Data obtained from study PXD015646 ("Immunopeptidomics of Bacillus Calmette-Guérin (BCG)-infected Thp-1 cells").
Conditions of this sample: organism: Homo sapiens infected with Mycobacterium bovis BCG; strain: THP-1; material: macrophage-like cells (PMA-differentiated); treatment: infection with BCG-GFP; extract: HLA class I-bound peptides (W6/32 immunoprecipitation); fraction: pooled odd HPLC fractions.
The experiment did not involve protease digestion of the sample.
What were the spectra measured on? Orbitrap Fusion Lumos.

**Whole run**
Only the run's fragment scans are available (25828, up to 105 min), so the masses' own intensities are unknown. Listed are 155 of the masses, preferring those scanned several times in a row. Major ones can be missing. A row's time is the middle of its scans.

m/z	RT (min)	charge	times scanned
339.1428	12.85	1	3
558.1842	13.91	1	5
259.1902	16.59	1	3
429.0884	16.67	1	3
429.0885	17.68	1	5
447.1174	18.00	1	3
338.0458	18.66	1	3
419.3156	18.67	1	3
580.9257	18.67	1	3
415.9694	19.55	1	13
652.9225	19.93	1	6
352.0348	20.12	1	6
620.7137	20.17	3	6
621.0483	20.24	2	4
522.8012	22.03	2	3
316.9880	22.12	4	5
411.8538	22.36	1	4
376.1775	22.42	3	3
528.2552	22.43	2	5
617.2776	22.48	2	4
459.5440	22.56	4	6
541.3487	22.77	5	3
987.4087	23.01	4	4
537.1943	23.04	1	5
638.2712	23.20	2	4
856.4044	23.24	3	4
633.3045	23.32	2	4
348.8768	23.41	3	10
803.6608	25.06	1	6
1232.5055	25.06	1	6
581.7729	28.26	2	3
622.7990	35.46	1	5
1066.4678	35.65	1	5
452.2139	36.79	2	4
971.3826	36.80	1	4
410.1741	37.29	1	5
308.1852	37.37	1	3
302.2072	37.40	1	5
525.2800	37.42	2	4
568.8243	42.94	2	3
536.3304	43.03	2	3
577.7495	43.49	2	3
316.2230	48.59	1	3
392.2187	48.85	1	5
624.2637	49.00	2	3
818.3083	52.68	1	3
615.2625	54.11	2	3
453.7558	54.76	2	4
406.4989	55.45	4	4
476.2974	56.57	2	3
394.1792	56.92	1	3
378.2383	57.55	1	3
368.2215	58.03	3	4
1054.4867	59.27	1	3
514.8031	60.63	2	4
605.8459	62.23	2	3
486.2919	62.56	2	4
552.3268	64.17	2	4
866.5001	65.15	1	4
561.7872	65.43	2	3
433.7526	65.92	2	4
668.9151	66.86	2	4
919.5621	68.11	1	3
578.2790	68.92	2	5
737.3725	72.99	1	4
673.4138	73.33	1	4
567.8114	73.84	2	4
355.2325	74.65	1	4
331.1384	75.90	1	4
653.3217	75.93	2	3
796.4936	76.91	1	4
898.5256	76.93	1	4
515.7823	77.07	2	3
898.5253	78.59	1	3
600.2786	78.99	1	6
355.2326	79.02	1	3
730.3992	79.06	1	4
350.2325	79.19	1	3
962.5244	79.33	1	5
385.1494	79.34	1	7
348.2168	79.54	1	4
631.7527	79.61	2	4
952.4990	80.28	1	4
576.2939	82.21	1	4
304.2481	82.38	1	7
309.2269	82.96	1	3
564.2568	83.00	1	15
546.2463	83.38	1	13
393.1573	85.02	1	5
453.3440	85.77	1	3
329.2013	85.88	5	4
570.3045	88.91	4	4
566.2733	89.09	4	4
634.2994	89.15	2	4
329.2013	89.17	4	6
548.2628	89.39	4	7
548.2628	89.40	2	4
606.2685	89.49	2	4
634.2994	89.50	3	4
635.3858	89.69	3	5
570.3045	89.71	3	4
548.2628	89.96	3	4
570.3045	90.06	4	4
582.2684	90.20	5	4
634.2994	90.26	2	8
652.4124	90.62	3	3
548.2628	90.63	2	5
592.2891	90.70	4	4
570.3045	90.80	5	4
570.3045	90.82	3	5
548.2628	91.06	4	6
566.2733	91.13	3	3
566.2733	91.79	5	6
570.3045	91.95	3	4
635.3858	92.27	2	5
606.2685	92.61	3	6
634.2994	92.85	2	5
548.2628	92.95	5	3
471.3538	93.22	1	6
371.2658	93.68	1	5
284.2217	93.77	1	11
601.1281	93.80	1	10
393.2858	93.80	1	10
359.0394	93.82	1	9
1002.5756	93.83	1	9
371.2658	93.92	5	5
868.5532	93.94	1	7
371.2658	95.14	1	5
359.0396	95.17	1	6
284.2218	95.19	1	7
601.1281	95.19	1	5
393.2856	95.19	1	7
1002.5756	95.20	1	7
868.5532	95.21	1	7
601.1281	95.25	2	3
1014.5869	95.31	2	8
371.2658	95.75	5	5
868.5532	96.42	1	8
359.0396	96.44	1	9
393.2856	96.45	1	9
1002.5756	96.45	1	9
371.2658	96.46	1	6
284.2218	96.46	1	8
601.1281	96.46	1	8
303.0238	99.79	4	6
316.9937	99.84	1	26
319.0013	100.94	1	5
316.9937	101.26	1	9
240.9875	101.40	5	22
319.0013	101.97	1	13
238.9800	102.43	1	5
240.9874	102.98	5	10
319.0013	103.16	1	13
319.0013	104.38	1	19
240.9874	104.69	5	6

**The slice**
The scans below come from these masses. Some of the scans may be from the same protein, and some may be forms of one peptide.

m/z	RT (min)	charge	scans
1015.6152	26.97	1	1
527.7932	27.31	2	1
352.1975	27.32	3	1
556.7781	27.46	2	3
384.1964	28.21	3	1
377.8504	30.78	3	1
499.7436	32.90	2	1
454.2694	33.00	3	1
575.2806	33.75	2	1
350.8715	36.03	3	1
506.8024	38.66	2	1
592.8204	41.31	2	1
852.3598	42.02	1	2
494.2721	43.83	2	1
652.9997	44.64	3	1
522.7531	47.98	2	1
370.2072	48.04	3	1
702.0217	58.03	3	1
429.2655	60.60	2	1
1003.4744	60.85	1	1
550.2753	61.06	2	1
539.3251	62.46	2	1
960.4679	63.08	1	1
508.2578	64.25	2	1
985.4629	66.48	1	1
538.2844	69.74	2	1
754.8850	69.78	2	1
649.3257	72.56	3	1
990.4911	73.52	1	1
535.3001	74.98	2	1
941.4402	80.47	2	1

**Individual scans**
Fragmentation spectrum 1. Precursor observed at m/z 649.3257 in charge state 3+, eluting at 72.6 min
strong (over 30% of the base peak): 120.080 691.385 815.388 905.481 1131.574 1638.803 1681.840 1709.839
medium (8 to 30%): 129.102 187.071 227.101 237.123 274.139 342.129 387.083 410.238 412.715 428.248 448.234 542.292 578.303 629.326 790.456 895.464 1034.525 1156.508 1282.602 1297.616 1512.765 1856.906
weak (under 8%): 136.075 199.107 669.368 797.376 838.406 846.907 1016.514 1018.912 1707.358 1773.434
What each peak is: 237.12 is y2, 578.30 is y5, 691.39 is y6, 790.46 is y7, 905.48 is y8, 1034.53 is y9, 1131.57 is y10, 187.07 is b2, 428.25 is b4, 542.29 is b5, 815.39 is b8, 1156.51 is b11, 1638.80 is b15, 1709.84 is b16, 1856.91 is b17, 1016.51 is y9-H2O, 410.24 is b4-H2O, 797.38 is b8-H2O, 846.91 is b16-NH3(2+), 1681.84 is a16, 199.11 is internal PE-CO, 227.10 is internal PE, 342.13 is internal DPE, 120.08 is F immonium
Ranking:
  GEKLNGTDPEDVIRNAFA [0.99]

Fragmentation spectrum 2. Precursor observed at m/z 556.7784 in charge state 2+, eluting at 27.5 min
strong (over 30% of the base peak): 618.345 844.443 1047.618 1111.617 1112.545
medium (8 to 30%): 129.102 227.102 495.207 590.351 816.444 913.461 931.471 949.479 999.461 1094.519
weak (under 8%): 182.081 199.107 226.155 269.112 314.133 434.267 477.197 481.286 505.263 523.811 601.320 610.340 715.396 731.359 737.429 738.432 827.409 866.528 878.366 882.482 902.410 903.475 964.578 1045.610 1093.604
What each peak is: 182.08 is y1, 269.11 is y2, 495.21 is y4, 902.41 is y7, 999.46 is y8, 481.29 is b4, 618.35 is b5, 715.40 is b6, 844.44 is b7, 931.47 is b8, 477.20 is y4-H2O, 601.32 is b5-NH3, 827.41 is b7-NH3, 913.46 is b8-H2O, 590.35 is a5, 816.44 is a7, 903.48 is a8, 1112.55 is p, 314.13 is internal PES, 505.26 is internal PRNH, 731.36 is internal PRNHPE
Ranking:
  LPRNHPESY [0.99]

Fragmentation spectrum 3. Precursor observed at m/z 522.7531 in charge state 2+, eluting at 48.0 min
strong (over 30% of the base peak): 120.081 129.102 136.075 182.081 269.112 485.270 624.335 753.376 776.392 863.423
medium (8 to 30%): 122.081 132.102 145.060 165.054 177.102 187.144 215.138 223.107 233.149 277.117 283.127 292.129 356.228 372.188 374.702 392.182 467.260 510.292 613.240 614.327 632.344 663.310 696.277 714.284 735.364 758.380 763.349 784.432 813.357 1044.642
What each peak is: 182.08 is y1, 269.11 is y2, 510.29 is y4, 624.34 is y5, 753.38 is y6, 145.06 is b2, 292.13 is b3, 663.31 is b6, 776.39 is b7, 863.42 is b8, 735.36 is y6-H2O, 758.38 is b7-H2O, 277.12 is internal FE, 356.23 is internal NKI, 372.19 is internal ENK, 485.27 is internal ENKI, 120.08 is F immonium, 136.08 is Y immonium
Ranking:
  SGFENKISY [0.99]

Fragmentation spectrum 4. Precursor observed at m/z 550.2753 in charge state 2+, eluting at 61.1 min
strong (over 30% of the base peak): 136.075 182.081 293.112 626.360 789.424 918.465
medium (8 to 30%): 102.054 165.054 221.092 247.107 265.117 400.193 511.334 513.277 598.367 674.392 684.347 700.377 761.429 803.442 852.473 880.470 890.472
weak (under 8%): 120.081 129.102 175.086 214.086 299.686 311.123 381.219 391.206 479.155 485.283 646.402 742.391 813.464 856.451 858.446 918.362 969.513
What each peak is: 182.08 is y1, 311.12 is y2, 856.45 is y6, 400.19 is b3, 513.28 is b4, 626.36 is b5, 789.42 is b6, 918.47 is b7, 293.11 is y2-H2O, 485.28 is a4, 598.37 is a5, 761.43 is a6, 890.47 is a7, 511.33 is internal QRIL, 102.05 is E immonium, 136.08 is Y immonium
Ranking:
  DQRILYEY [0.99]

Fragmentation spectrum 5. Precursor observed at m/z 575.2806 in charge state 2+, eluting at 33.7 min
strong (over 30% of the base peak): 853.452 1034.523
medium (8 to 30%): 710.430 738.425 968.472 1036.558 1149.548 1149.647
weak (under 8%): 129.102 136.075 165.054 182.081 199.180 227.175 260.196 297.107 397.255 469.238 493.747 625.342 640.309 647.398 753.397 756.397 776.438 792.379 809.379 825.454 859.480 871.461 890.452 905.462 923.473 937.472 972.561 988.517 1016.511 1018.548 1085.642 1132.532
What each peak is: 182.08 is y1, 297.11 is y2, 809.38 is y7, 937.47 is y8, 469.24 is y8(2+), 1034.52 is y9, 853.45 is b8, 968.47 is b9, 1016.51 is y9-H2O, 825.45 is a8, 1149.55 is p, 625.34 is internal PKREGG, 136.08 is Y immonium
Ranking:
  DPKREGGIDY [0.99]
Another precursor seems to contribute: ILM[+15.9949]EHIHKL (2+, m/z 575.33): 227.18 is b2, 260.20 is y2, 397.26 is y3, 640.31 is b5, 647.40 is y5, 753.40 is b6, 776.44 is y6, 890.45 is b7, 923.47 is y7, 1018.55 is b8, 1036.56 is y8

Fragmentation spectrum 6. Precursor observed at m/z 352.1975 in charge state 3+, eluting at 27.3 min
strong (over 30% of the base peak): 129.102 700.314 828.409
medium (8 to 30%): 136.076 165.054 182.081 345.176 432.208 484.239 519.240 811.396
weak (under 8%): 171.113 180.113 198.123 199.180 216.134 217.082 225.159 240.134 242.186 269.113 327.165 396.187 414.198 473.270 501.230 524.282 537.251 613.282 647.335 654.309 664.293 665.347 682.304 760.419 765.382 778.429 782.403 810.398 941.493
What each peak is: 182.08 is y1, 269.11 is y2, 484.24 is y4, 613.28 is y5, 700.31 is y6, 828.41 is y7, 941.49 is y8, 682.30 is y6-H2O, 810.40 is y7-H2O, 199.18 is a2, 327.17 is internal KSE-H2O, 345.18 is internal KSE, 432.21 is internal SEKS, 473.27 is internal KSEK, 136.08 is Y immonium
Ranking:
  LLKSEKSSY [0.99]

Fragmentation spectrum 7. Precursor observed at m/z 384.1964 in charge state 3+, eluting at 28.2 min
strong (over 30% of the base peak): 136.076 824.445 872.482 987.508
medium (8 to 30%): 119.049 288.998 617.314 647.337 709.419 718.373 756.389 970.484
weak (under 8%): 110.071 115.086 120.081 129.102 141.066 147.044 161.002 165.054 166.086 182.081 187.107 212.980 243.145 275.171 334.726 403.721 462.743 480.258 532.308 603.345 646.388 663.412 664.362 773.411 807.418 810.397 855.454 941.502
What each peak is: 182.08 is y1, 480.26 is y4, 617.31 is y5, 773.41 is y6, 872.48 is y7, 987.51 is y8, 756.39 is y6-NH3, 855.45 is y7-NH3, 970.48 is y8-NH3, 810.40 is b6-NH3, 110.07 is H immonium, 136.08 is Y immonium
Ranking:
  YDVRHRAAY [0.99]

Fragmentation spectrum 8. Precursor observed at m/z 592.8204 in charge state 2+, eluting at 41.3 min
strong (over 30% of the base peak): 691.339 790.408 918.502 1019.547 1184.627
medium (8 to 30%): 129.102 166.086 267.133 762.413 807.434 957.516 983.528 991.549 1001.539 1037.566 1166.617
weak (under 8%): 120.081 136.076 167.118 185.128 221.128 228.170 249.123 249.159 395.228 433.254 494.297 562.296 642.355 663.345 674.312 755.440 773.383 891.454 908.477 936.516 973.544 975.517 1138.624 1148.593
What each peak is: 166.09 is y1, 267.13 is y2, 395.23 is y3, 494.30 is y4, 908.48 is y7, 433.25 is b3, 562.30 is b4, 691.34 is b5, 790.41 is b6, 918.50 is b7, 1019.55 is b8, 249.12 is y2-H2O, 891.45 is y7-NH3, 674.31 is b5-NH3, 773.38 is b6-NH3, 1001.54 is b8-H2O, 249.16 is a2, 663.35 is a5, 762.41 is a6, 991.55 is a8, 1184.63 is p, 228.17 is internal VK, 120.08 is F immonium, 136.08 is Y immonium
Ranking:
  YLREEVKTF [0.99]

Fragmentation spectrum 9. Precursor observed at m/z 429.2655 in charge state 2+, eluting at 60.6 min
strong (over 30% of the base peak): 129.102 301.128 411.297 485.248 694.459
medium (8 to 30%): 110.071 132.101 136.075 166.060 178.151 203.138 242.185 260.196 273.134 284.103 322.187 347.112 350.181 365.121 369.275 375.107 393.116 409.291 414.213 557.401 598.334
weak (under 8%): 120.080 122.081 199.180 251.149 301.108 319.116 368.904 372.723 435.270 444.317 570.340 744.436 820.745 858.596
What each peak is: none
Ranking: not identified

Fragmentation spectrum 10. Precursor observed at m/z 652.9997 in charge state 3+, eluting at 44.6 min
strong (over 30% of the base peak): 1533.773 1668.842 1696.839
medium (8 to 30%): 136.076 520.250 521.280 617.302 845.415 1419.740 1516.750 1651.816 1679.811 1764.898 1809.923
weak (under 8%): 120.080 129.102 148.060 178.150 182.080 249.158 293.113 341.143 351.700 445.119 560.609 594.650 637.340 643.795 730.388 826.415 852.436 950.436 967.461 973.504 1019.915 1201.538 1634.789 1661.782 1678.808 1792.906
What each peak is: 148.06 is y1, 520.25 is b4, 617.30 is b5, 730.39 is b6, 845.42 is b7, 973.50 is b8, 1419.74 is b12, 1533.77 is b13, 1696.84 is b14, 1809.92 is b15, 1516.75 is b13-NH3, 1679.81 is b14-NH3, 1792.91 is b15-NH3, 1668.84 is a14, 120.08 is F immonium, 136.08 is Y immonium
Ranking:
  YREAPIDKKGNFNYIE [0.98]

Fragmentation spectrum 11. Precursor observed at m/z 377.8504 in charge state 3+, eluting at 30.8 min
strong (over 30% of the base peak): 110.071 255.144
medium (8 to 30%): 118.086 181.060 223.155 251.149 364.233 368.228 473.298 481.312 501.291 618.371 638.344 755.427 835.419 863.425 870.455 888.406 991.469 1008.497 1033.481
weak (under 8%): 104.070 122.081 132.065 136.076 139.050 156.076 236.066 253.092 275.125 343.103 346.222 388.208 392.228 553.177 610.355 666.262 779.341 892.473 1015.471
What each peak is: 118.09 is y1, 255.14 is y2, 368.23 is y3, 481.31 is y4, 618.37 is y5, 755.43 is y6, 870.46 is y7, 223.16 is internal HI-CO, 251.15 is internal HI, 253.09 is internal DH, 275.13 is internal HH, 364.23 is internal HIL, 388.21 is internal HHI, 501.29 is internal HHIL, 110.07 is H immonium
Ranking:
  NM[+15.9949]DHHILHV [0.99]

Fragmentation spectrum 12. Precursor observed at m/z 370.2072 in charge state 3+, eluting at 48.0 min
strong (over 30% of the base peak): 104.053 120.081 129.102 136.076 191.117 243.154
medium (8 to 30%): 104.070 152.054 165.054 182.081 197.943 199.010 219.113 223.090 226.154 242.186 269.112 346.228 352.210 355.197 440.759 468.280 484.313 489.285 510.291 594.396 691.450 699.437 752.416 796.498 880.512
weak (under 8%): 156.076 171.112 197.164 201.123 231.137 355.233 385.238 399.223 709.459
What each peak is: 182.08 is y1, 269.11 is y2, 510.29 is y4, 752.42 is y6, 880.51 is y7, 440.76 is y7(2+), 489.29 is y8(2+), 355.20 is internal PKE, 468.28 is internal PKEL, 484.31 is internal ELKL, 709.46 is internal PKELKL, 104.05 is M immonium, 136.08 is Y immonium
Ranking:
  MPKELKLSY [0.99]

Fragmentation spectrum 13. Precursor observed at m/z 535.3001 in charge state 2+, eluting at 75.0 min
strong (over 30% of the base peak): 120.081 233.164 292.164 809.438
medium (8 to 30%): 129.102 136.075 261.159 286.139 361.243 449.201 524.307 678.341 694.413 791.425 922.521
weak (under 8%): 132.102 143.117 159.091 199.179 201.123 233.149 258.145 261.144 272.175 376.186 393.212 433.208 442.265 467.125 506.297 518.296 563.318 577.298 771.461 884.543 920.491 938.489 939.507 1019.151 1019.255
What each peak is: 132.10 is y1, 233.15 is y2, 361.24 is y3, 524.31 is y4, 694.41 is y6, 809.44 is y7, 922.52 is y8, 261.16 is b2, 376.19 is b3, 433.21 is b4, 938.49 is b8, 506.30 is y4-H2O, 791.43 is y7-H2O, 920.49 is b8-H2O, 233.16 is a2, 286.14 is internal LDG, 292.16 is internal YK, 393.21 is internal YKT, 449.20 is internal DGIY, 120.08 is F immonium, 136.08 is Y immonium
Ranking:
  FLDGIYKTI [0.99]

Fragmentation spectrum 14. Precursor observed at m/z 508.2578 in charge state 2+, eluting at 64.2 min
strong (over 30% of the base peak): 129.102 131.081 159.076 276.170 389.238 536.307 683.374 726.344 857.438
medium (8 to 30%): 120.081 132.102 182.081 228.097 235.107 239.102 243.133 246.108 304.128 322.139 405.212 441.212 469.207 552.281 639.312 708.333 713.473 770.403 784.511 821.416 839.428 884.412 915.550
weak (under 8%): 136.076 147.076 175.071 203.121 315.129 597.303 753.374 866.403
What each peak is: 132.10 is y1, 389.24 is y3, 536.31 is y4, 683.37 is y5, 770.40 is y6, 857.44 is y7, 159.08 is b2, 246.11 is b3, 884.41 is b8, 243.13 is y2-H2O, 753.37 is y6-NH3, 839.43 is y7-H2O, 228.10 is b3-H2O, 315.13 is b4-H2O, 866.40 is b8-H2O, 131.08 is a2, 147.08 is internal SS-CO, 175.07 is internal SS, 235.11 is internal SF, 276.17 is internal FK, 304.13 is internal SSF-H2O, 322.14 is internal SSF, 405.21 is internal FKE, 469.21 is internal SSFF, 552.28 is internal FFKE, 120.08 is F immonium
Ranking:
  SASSFFKEL [0.99]

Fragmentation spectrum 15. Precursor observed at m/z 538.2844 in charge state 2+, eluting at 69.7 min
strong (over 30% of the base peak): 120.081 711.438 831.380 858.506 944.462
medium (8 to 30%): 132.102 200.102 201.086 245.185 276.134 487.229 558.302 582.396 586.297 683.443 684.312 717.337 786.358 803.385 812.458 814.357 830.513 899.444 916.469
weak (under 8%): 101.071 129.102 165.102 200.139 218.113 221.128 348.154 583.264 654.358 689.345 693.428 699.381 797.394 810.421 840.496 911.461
What each peak is: 132.10 is y1, 245.19 is y2, 487.23 is b4, 586.30 is b5, 717.34 is b6, 831.38 is b7, 944.46 is b8, 810.42 is y7-NH3, 911.46 is y8-NH3, 814.36 is b7-NH3, 221.13 is a2, 558.30 is a5, 689.35 is a6, 803.39 is a7, 916.47 is a8, 120.08 is F immonium
Ranking:
  FTTHVMNLL [0.70]
  GDWKVMNIL [0.25]

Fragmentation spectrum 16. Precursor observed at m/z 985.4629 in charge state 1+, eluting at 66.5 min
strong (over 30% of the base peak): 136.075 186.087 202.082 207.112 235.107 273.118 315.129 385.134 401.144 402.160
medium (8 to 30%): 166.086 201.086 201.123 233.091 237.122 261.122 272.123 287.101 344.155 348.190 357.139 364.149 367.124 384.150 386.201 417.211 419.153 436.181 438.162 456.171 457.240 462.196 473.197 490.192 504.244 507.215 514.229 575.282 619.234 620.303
What each peak is: 166.09 is y1, 237.12 is y2, 235.11 is b2, 348.19 is b3, 620.30 is b6, 417.21 is b4-H2O, 207.11 is a2, 272.12 is internal AEA, 273.12 is internal SNA, 315.13 is internal NAE, 386.20 is internal AISN, 402.16 is internal SNAE, 136.08 is Y immonium
Ranking:
  YAISNAEAF [0.99]

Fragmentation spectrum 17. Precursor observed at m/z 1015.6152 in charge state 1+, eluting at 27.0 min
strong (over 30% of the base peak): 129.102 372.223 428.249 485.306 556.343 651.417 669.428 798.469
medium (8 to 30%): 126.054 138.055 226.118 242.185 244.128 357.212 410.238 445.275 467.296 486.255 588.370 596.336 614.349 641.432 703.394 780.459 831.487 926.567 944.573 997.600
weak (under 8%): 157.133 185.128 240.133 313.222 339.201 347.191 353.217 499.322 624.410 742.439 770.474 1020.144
What each peak is: 347.19 is y3, 588.37 is y5, 703.39 is y6, 831.49 is y7, 944.57 is y8, 185.13 is b2, 313.22 is b3, 428.25 is b4, 556.34 is b5, 669.43 is b6, 798.47 is b7, 926.57 is b8, 410.24 is b4-H2O, 651.42 is b6-H2O, 780.46 is b7-H2O, 157.13 is a2, 641.43 is a6, 770.47 is a7, 997.60 is p-H2O, 242.19 is internal LK, 244.13 is internal KD, 357.21 is internal LKD, 372.22 is internal KDK, 485.31 is internal LKDK, 486.26 is internal DKIE, 499.32 is internal KIEK
Ranking:
  ALKDKIEKA [0.98]

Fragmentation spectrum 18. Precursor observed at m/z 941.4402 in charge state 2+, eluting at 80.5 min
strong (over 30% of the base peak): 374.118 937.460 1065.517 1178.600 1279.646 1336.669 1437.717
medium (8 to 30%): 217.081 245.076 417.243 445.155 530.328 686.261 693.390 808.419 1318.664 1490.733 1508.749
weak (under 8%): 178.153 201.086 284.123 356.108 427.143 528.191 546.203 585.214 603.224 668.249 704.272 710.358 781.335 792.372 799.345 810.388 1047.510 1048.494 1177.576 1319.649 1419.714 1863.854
What each peak is: 417.24 is y3, 530.33 is y4, 693.39 is y5, 808.42 is y6, 937.46 is y7, 1065.52 is y8, 1178.60 is y9, 1279.65 is y10, 1336.67 is y11, 1437.72 is y12, 1508.75 is y13, 245.08 is b2, 374.12 is b3, 445.16 is b4, 546.20 is b5, 603.22 is b6, 704.27 is b7, 1047.51 is y8-H2O, 1048.49 is y8-NH3, 1318.66 is y11-H2O, 1319.65 is y11-NH3, 1419.71 is y12-H2O, 710.36 is y12-H2O(2+), 1490.73 is y13-H2O, 810.39 is y14-H2O(2+), 356.11 is b3-H2O, 427.14 is b4-H2O, 528.19 is b5-H2O, 585.21 is b6-H2O, 686.26 is b7-H2O, 799.35 is b8-H2O, 217.08 is a2, 201.09 is internal EA
Ranking:
  DEEATGTIQEDYLREL [0.99]

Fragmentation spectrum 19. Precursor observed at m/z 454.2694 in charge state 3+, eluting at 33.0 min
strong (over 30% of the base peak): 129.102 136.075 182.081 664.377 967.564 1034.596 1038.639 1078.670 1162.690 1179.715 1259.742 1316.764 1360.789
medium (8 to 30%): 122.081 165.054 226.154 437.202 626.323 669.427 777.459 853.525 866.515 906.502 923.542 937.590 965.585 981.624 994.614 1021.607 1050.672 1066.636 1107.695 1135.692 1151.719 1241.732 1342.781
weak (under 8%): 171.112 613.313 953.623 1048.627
What each peak is: 182.08 is y1, 664.38 is y5, 777.46 is y6, 906.50 is y7, 1034.60 is y8, 1162.69 is y9, 1259.74 is y10, 967.56 is b8, 1066.64 is b9, 1179.72 is b10, 1241.73 is y10-H2O, 1048.63 is b9-H2O, 171.11 is a2, 1038.64 is a9, 1151.72 is a10, 1360.79 is p, 226.15 is internal PK, 136.08 is Y immonium
Ranking:
  TPKKEINRVLY [0.99]

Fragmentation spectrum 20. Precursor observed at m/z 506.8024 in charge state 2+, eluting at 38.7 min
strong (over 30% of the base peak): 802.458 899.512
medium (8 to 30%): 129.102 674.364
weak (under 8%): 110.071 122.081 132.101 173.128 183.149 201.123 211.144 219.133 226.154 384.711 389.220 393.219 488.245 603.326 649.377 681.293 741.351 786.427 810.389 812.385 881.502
What each peak is: 132.10 is y1, 219.13 is y2, 603.33 is y5, 674.36 is y6, 802.46 is y7, 899.51 is y8, 211.14 is b2, 881.50 is b8, 201.12 is y2-H2O, 393.22 is y7-NH3(2+), 183.15 is a2, 226.15 is internal PK
Ranking:
  LPKARPMSL [0.99]

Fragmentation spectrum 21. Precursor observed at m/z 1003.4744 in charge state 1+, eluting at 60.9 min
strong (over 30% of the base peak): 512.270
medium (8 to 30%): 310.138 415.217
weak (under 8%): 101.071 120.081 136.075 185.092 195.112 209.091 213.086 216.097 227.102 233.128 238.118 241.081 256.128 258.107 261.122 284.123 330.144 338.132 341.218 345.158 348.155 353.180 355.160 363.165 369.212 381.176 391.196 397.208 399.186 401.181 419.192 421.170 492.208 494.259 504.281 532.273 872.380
What each peak is: 415.22 is y4, 512.27 is y5, 363.17 is b3, 492.21 is b4, 872.38 is b8, 397.21 is y4-H2O, 494.26 is y5-H2O, 185.09 is internal PD-CO, 195.11 is internal PP, 209.09 is internal EP-H2O, 213.09 is internal PD, 216.10 is internal SQ, 227.10 is internal EP, 258.11 is internal QE, 284.12 is internal PDA, 310.14 is internal PPD, 355.16 is internal QEP, 381.18 is internal PPDA, 101.07 is Q immonium, 120.08 is F immonium
Ranking:
  FSQEPPDAL [0.99]

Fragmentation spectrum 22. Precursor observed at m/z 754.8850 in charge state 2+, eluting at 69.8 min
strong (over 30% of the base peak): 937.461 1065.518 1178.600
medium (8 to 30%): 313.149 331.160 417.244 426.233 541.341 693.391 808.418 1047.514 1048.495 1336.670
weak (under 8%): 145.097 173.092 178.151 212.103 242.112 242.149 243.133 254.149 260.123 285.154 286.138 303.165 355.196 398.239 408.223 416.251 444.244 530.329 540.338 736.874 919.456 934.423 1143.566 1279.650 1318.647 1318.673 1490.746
Compared with scan 18, the neutral mass is about 373.11 Da lighter. Shared peaks include scan 18's y4, y5, y6, y7, y8, y9, y10 and y11. Shifted by that mass: scan 18's b5 to 173.09 (b2 here), b7 to 331.16 (b4 here).
What each peak is: 417.24 is y3, 530.33 is y4, 693.39 is y5, 808.42 is y6, 937.46 is y7, 1065.52 is y8, 1178.60 is y9, 1279.65 is y10, 1336.67 is y11, 173.09 is b2, 331.16 is b4, 444.24 is b5, 243.13 is y2-H2O, 919.46 is y7-H2O, 1047.51 is y8-H2O, 1048.50 is y8-NH3, 212.10 is b3-H2O, 313.15 is b4-H2O, 426.23 is b5-H2O, 145.10 is a2, 303.17 is a4, 416.25 is a5, 242.11 is internal TGT-H2O, 242.15 is internal IQ, 260.12 is internal TGT
Ranking:
  ATGTIQEDYLREL [0.99]

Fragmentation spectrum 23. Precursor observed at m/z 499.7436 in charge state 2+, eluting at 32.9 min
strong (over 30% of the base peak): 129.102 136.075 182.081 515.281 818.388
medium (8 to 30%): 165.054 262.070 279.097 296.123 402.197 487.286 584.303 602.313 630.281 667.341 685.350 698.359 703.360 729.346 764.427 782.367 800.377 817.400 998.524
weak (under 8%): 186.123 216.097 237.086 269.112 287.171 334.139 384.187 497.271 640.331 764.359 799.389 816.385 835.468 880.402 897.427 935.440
What each peak is: 182.08 is y1, 296.12 is y2, 897.43 is y8, 287.17 is b3, 402.20 is b4, 515.28 is b5, 602.31 is b6, 703.36 is b7, 817.40 is b8, 279.10 is y2-NH3, 880.40 is y8-NH3, 384.19 is b4-H2O, 497.27 is b5-H2O, 584.30 is b6-H2O, 685.35 is b7-H2O, 799.39 is b8-H2O, 800.38 is b8-NH3, 487.29 is a5, 186.12 is internal GK, 216.10 is internal TN, 136.08 is Y immonium
Ranking:
  TGKDISTNY [0.99]

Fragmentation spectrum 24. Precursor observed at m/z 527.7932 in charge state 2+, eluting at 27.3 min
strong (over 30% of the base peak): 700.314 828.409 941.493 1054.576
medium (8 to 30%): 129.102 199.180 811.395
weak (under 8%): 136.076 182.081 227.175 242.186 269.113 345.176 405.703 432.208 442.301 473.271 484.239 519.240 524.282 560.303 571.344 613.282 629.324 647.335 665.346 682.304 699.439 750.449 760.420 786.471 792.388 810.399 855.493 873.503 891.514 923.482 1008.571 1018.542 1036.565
The same neutral mass as scan 6, in a different charge state and at about the same time. Shared peaks include that scan's y1, y2, y4, y5, y6, y7 and y8.
What each peak is: 182.08 is y1, 269.11 is y2, 484.24 is y4, 613.28 is y5, 700.31 is y6, 828.41 is y7, 941.49 is y8, 227.18 is b2, 442.30 is b4, 571.34 is b5, 699.44 is b6, 786.47 is b7, 873.50 is b8, 682.30 is y6-H2O, 810.40 is y7-H2O, 405.70 is y7-H2O(2+), 923.48 is y8-H2O, 855.49 is b8-H2O, 199.18 is a2, 1054.58 is p, 242.19 is internal LK, 345.18 is internal KSE, 432.21 is internal SEKS, 473.27 is internal KSEK, 136.08 is Y immonium
Ranking:
  LLKSEKSSY [0.99]

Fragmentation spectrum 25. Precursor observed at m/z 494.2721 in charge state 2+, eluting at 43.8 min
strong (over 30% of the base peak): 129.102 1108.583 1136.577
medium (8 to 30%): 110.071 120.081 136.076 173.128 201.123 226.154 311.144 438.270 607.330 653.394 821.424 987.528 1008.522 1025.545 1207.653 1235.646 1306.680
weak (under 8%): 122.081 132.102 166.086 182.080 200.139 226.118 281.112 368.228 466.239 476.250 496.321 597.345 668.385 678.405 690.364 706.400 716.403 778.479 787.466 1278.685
What each peak is: 182.08 is y1, 466.24 is y3, 226.15 is b2, 368.23 is b4, 678.41 is b7, 987.53 is p, 136.08 is Y immonium
Ranking:
  KPAAPGRQY [0.90]

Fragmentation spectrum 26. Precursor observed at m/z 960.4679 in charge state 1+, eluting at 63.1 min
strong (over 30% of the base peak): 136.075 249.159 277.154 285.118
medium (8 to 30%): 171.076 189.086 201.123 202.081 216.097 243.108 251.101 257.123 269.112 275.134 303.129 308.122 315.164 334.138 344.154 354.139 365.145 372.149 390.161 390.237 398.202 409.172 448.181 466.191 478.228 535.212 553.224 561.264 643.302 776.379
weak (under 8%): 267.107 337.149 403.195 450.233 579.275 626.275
What each peak is: 269.11 is y2, 277.15 is b2, 390.24 is b3, 251.10 is y2-H2O, 409.17 is y4-H2O, 466.19 is y5-H2O, 553.22 is y6-H2O, 249.16 is a2, 171.08 is internal TS-H2O, 189.09 is internal TS, 201.12 is internal IS, 202.08 is internal SGG, 216.10 is internal GGT, 303.13 is internal SGGT, 315.16 is internal ISGG, 136.08 is Y immonium
Ranking:
  YLISGGTSY [0.90]

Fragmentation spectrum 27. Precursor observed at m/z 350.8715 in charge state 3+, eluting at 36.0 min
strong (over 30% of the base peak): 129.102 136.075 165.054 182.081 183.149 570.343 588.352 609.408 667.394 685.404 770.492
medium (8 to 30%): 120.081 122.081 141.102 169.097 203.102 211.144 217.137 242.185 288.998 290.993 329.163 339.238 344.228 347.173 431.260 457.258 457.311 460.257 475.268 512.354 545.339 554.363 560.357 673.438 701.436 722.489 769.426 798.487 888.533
What each peak is: 182.08 is y1, 769.43 is y6, 169.10 is b2, 141.10 is a2, 136.08 is Y immonium
Ranking:
  APLKSKMIY [0.50]
  PLKSKMIYA [0.40]

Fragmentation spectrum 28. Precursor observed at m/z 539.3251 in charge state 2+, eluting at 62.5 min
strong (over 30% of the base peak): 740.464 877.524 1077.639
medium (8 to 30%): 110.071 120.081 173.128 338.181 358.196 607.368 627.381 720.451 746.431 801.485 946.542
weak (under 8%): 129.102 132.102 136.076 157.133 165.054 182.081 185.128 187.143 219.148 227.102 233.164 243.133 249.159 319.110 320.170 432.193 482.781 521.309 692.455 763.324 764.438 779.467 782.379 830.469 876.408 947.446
What each peak is: 132.10 is y1, 358.20 is y3, 627.38 is y5, 740.46 is y6, 877.52 is y7, 338.18 is b3, 607.37 is b5, 720.45 is b6, 946.54 is b8, 243.13 is y2-H2O, 320.17 is b3-H2O, 173.13 is a2, 692.46 is a6, 1077.64 is p, 227.10 is internal PE, 110.07 is H immonium
Ranking:
  SLHLRIPEI [0.99]

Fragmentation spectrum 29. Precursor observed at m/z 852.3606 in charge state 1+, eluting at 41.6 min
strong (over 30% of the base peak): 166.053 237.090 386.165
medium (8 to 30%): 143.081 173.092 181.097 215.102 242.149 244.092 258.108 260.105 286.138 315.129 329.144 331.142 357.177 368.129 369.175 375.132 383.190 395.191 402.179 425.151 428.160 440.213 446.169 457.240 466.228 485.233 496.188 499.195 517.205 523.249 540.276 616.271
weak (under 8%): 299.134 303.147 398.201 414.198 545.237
What each peak is: 166.05 is y1, 237.09 is y2, 368.13 is y3, 425.15 is y4, 496.19 is y5, 143.08 is b2, 242.15 is b3, 357.18 is b4, 485.23 is b6, 616.27 is b7, 173.09 is y2-CH4SO, 457.24 is a6, 244.09 is internal DAG, 260.11 is internal AGM, 286.14 is internal AVD, 331.14 is internal AGMA, 375.13 is internal DAGM
Ranking:
  AAVDAGMAM[+15.9949] [0.98]

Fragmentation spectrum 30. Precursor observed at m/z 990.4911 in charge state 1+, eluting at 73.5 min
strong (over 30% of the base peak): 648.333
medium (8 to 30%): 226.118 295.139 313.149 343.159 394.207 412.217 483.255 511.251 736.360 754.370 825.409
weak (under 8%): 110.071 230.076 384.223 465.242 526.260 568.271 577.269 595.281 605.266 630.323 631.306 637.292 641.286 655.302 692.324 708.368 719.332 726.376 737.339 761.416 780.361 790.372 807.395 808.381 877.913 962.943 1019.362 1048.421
What each peak is: 648.33 is y6, 761.42 is y7, 230.08 is b2, 343.16 is b3, 568.27 is b5, 655.30 is b6, 754.37 is b7, 825.41 is b8, 630.32 is y6-H2O, 631.31 is y6-NH3, 637.29 is b6-H2O, 736.36 is b7-H2O, 737.34 is b7-NH3, 807.40 is b8-H2O, 808.38 is b8-NH3, 726.38 is a7, 226.12 is internal PQ, 295.14 is internal PQS-H2O, 313.15 is internal PQS, 412.22 is internal PQSV, 483.26 is internal PQSVA
Ranking:
  NDLPQSVAF [0.99]

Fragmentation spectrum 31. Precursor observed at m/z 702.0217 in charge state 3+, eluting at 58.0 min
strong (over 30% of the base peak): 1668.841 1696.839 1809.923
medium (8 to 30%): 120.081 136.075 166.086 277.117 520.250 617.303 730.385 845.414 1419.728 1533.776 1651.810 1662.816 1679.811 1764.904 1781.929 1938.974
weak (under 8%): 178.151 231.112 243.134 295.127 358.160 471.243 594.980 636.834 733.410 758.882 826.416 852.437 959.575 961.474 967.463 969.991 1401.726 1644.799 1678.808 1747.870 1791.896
Relative to scan 10, this peptide measures about 147.07 Da heavier. The peaks in common include scan 10's b4, b5, b6, b7, b12, b13, b14 and b15. Moved by the same mass: scan 10's y1 to 295.13 (y2 here).
What each peak is: 166.09 is y1, 295.13 is y2, 520.25 is b4, 617.30 is b5, 730.39 is b6, 845.41 is b7, 636.83 is b11(2+), 1419.73 is b12, 1533.78 is b13, 1696.84 is b14, 1809.92 is b15, 1938.97 is b16, 969.99 is b16(2+), 277.12 is y2-H2O, 1401.73 is b12-H2O, 758.88 is b13-NH3(2+), 1679.81 is b14-NH3, 1791.90 is b15-H2O, 961.47 is b16-NH3(2+), 1668.84 is a14, 1781.93 is a15, 243.13 is internal IE, 120.08 is F immonium, 136.08 is Y immonium
Ranking:
  YREAPIDKKGNFNYIEF [0.99]

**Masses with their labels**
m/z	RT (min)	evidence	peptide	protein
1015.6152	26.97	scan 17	ALKDKIEKA	HSP90B1 (or a close relative)
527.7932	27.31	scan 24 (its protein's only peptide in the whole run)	LLKSEKSSY	NCOA4 (rests on one peptide)
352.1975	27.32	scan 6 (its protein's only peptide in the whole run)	LLKSEKSSY	NCOA4 (rests on one peptide)
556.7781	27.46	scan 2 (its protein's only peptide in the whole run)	LPRNHPESY	GNPDA2 (rests on one peptide)
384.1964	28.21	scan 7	YDVRHRAAY	SMC6
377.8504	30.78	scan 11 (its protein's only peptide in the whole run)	NM[+15.9949]DHHILHV	PTGS1 (rests on one peptide)
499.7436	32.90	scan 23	TGKDISTNY	HSP90B1
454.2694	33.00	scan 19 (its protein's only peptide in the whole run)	TPKKEINRVLY	ADAR (rests on one peptide)
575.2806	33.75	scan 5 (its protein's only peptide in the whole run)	DPKREGGIDY	CDK13 (rests on one peptide)
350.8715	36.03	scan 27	APLKSKMIY (only a guess)	CFL1 (or a close relative), if the peptide is right
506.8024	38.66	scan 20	LPKARPMSL	NCAPD3
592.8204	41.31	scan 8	YLREEVKTF	LARP4 (or a close relative)
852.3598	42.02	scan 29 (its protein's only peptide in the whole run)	AAVDAGMAM[+15.9949]	PTBP1 (rests on one peptide)
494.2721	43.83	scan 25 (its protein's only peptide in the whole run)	KPAAPGRQY	DUF4185 domain-containing protein (A0A853M2E6) (rests on one peptide)
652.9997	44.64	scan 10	YREAPIDKKGNFNYIE	MYL12A (or a close relative)
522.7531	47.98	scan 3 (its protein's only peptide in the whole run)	SGFENKISY	USP1 (rests on one peptide)
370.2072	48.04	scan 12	MPKELKLSY	CARD8
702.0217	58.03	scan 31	YREAPIDKKGNFNYIEF	MYL12A (or a close relative)
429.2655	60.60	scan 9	unassigned	-
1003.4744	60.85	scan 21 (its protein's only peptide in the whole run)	FSQEPPDAL	SENP6 (rests on one peptide)
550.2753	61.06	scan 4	DQRILYEY	NF1
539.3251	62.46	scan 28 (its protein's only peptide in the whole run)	SLHLRIPEI	SLC15A4 (rests on one peptide)
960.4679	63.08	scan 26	YLISGGTSY	IMPDH2
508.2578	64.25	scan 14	SASSFFKEL	FSAF1
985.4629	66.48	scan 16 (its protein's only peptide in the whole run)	YAISNAEAF	EXOC1 (rests on one peptide)
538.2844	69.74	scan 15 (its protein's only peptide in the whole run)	FTTHVMNLL (uncertain)	PBX1 (or a close relative), if the peptide is right (rests on one peptide)
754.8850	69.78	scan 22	ATGTIQEDYLREL	MYL12A (or a close relative)
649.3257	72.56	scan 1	GEKLNGTDPEDVIRNAFA	MYL12A (or a close relative)
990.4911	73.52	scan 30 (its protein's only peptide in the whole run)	NDLPQSVAF	POLG (rests on one peptide)
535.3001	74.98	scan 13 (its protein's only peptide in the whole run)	FLDGIYKTI	MTMR12 (rests on one peptide)
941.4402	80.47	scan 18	DEEATGTIQEDYLREL	MYL12A (or a close relative)

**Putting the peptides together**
- Scans 1, 10, 18, 22 and 31: 5 peptides of Myosin regulatory light chain 12A (MYL12A, P19105, Homo sapiens). These scans cover residues 90-107, 110-125 and 142-158 of its 171 residues. Each could also come from a close relative.
- Scans 17 and 23: 2 peptides of Endoplasmin (HSP90B1, P14625, Homo sapiens). These scans cover residues 626-634 and 669-677 of its 803 residues. 1 of the peptides could also come from a close relative.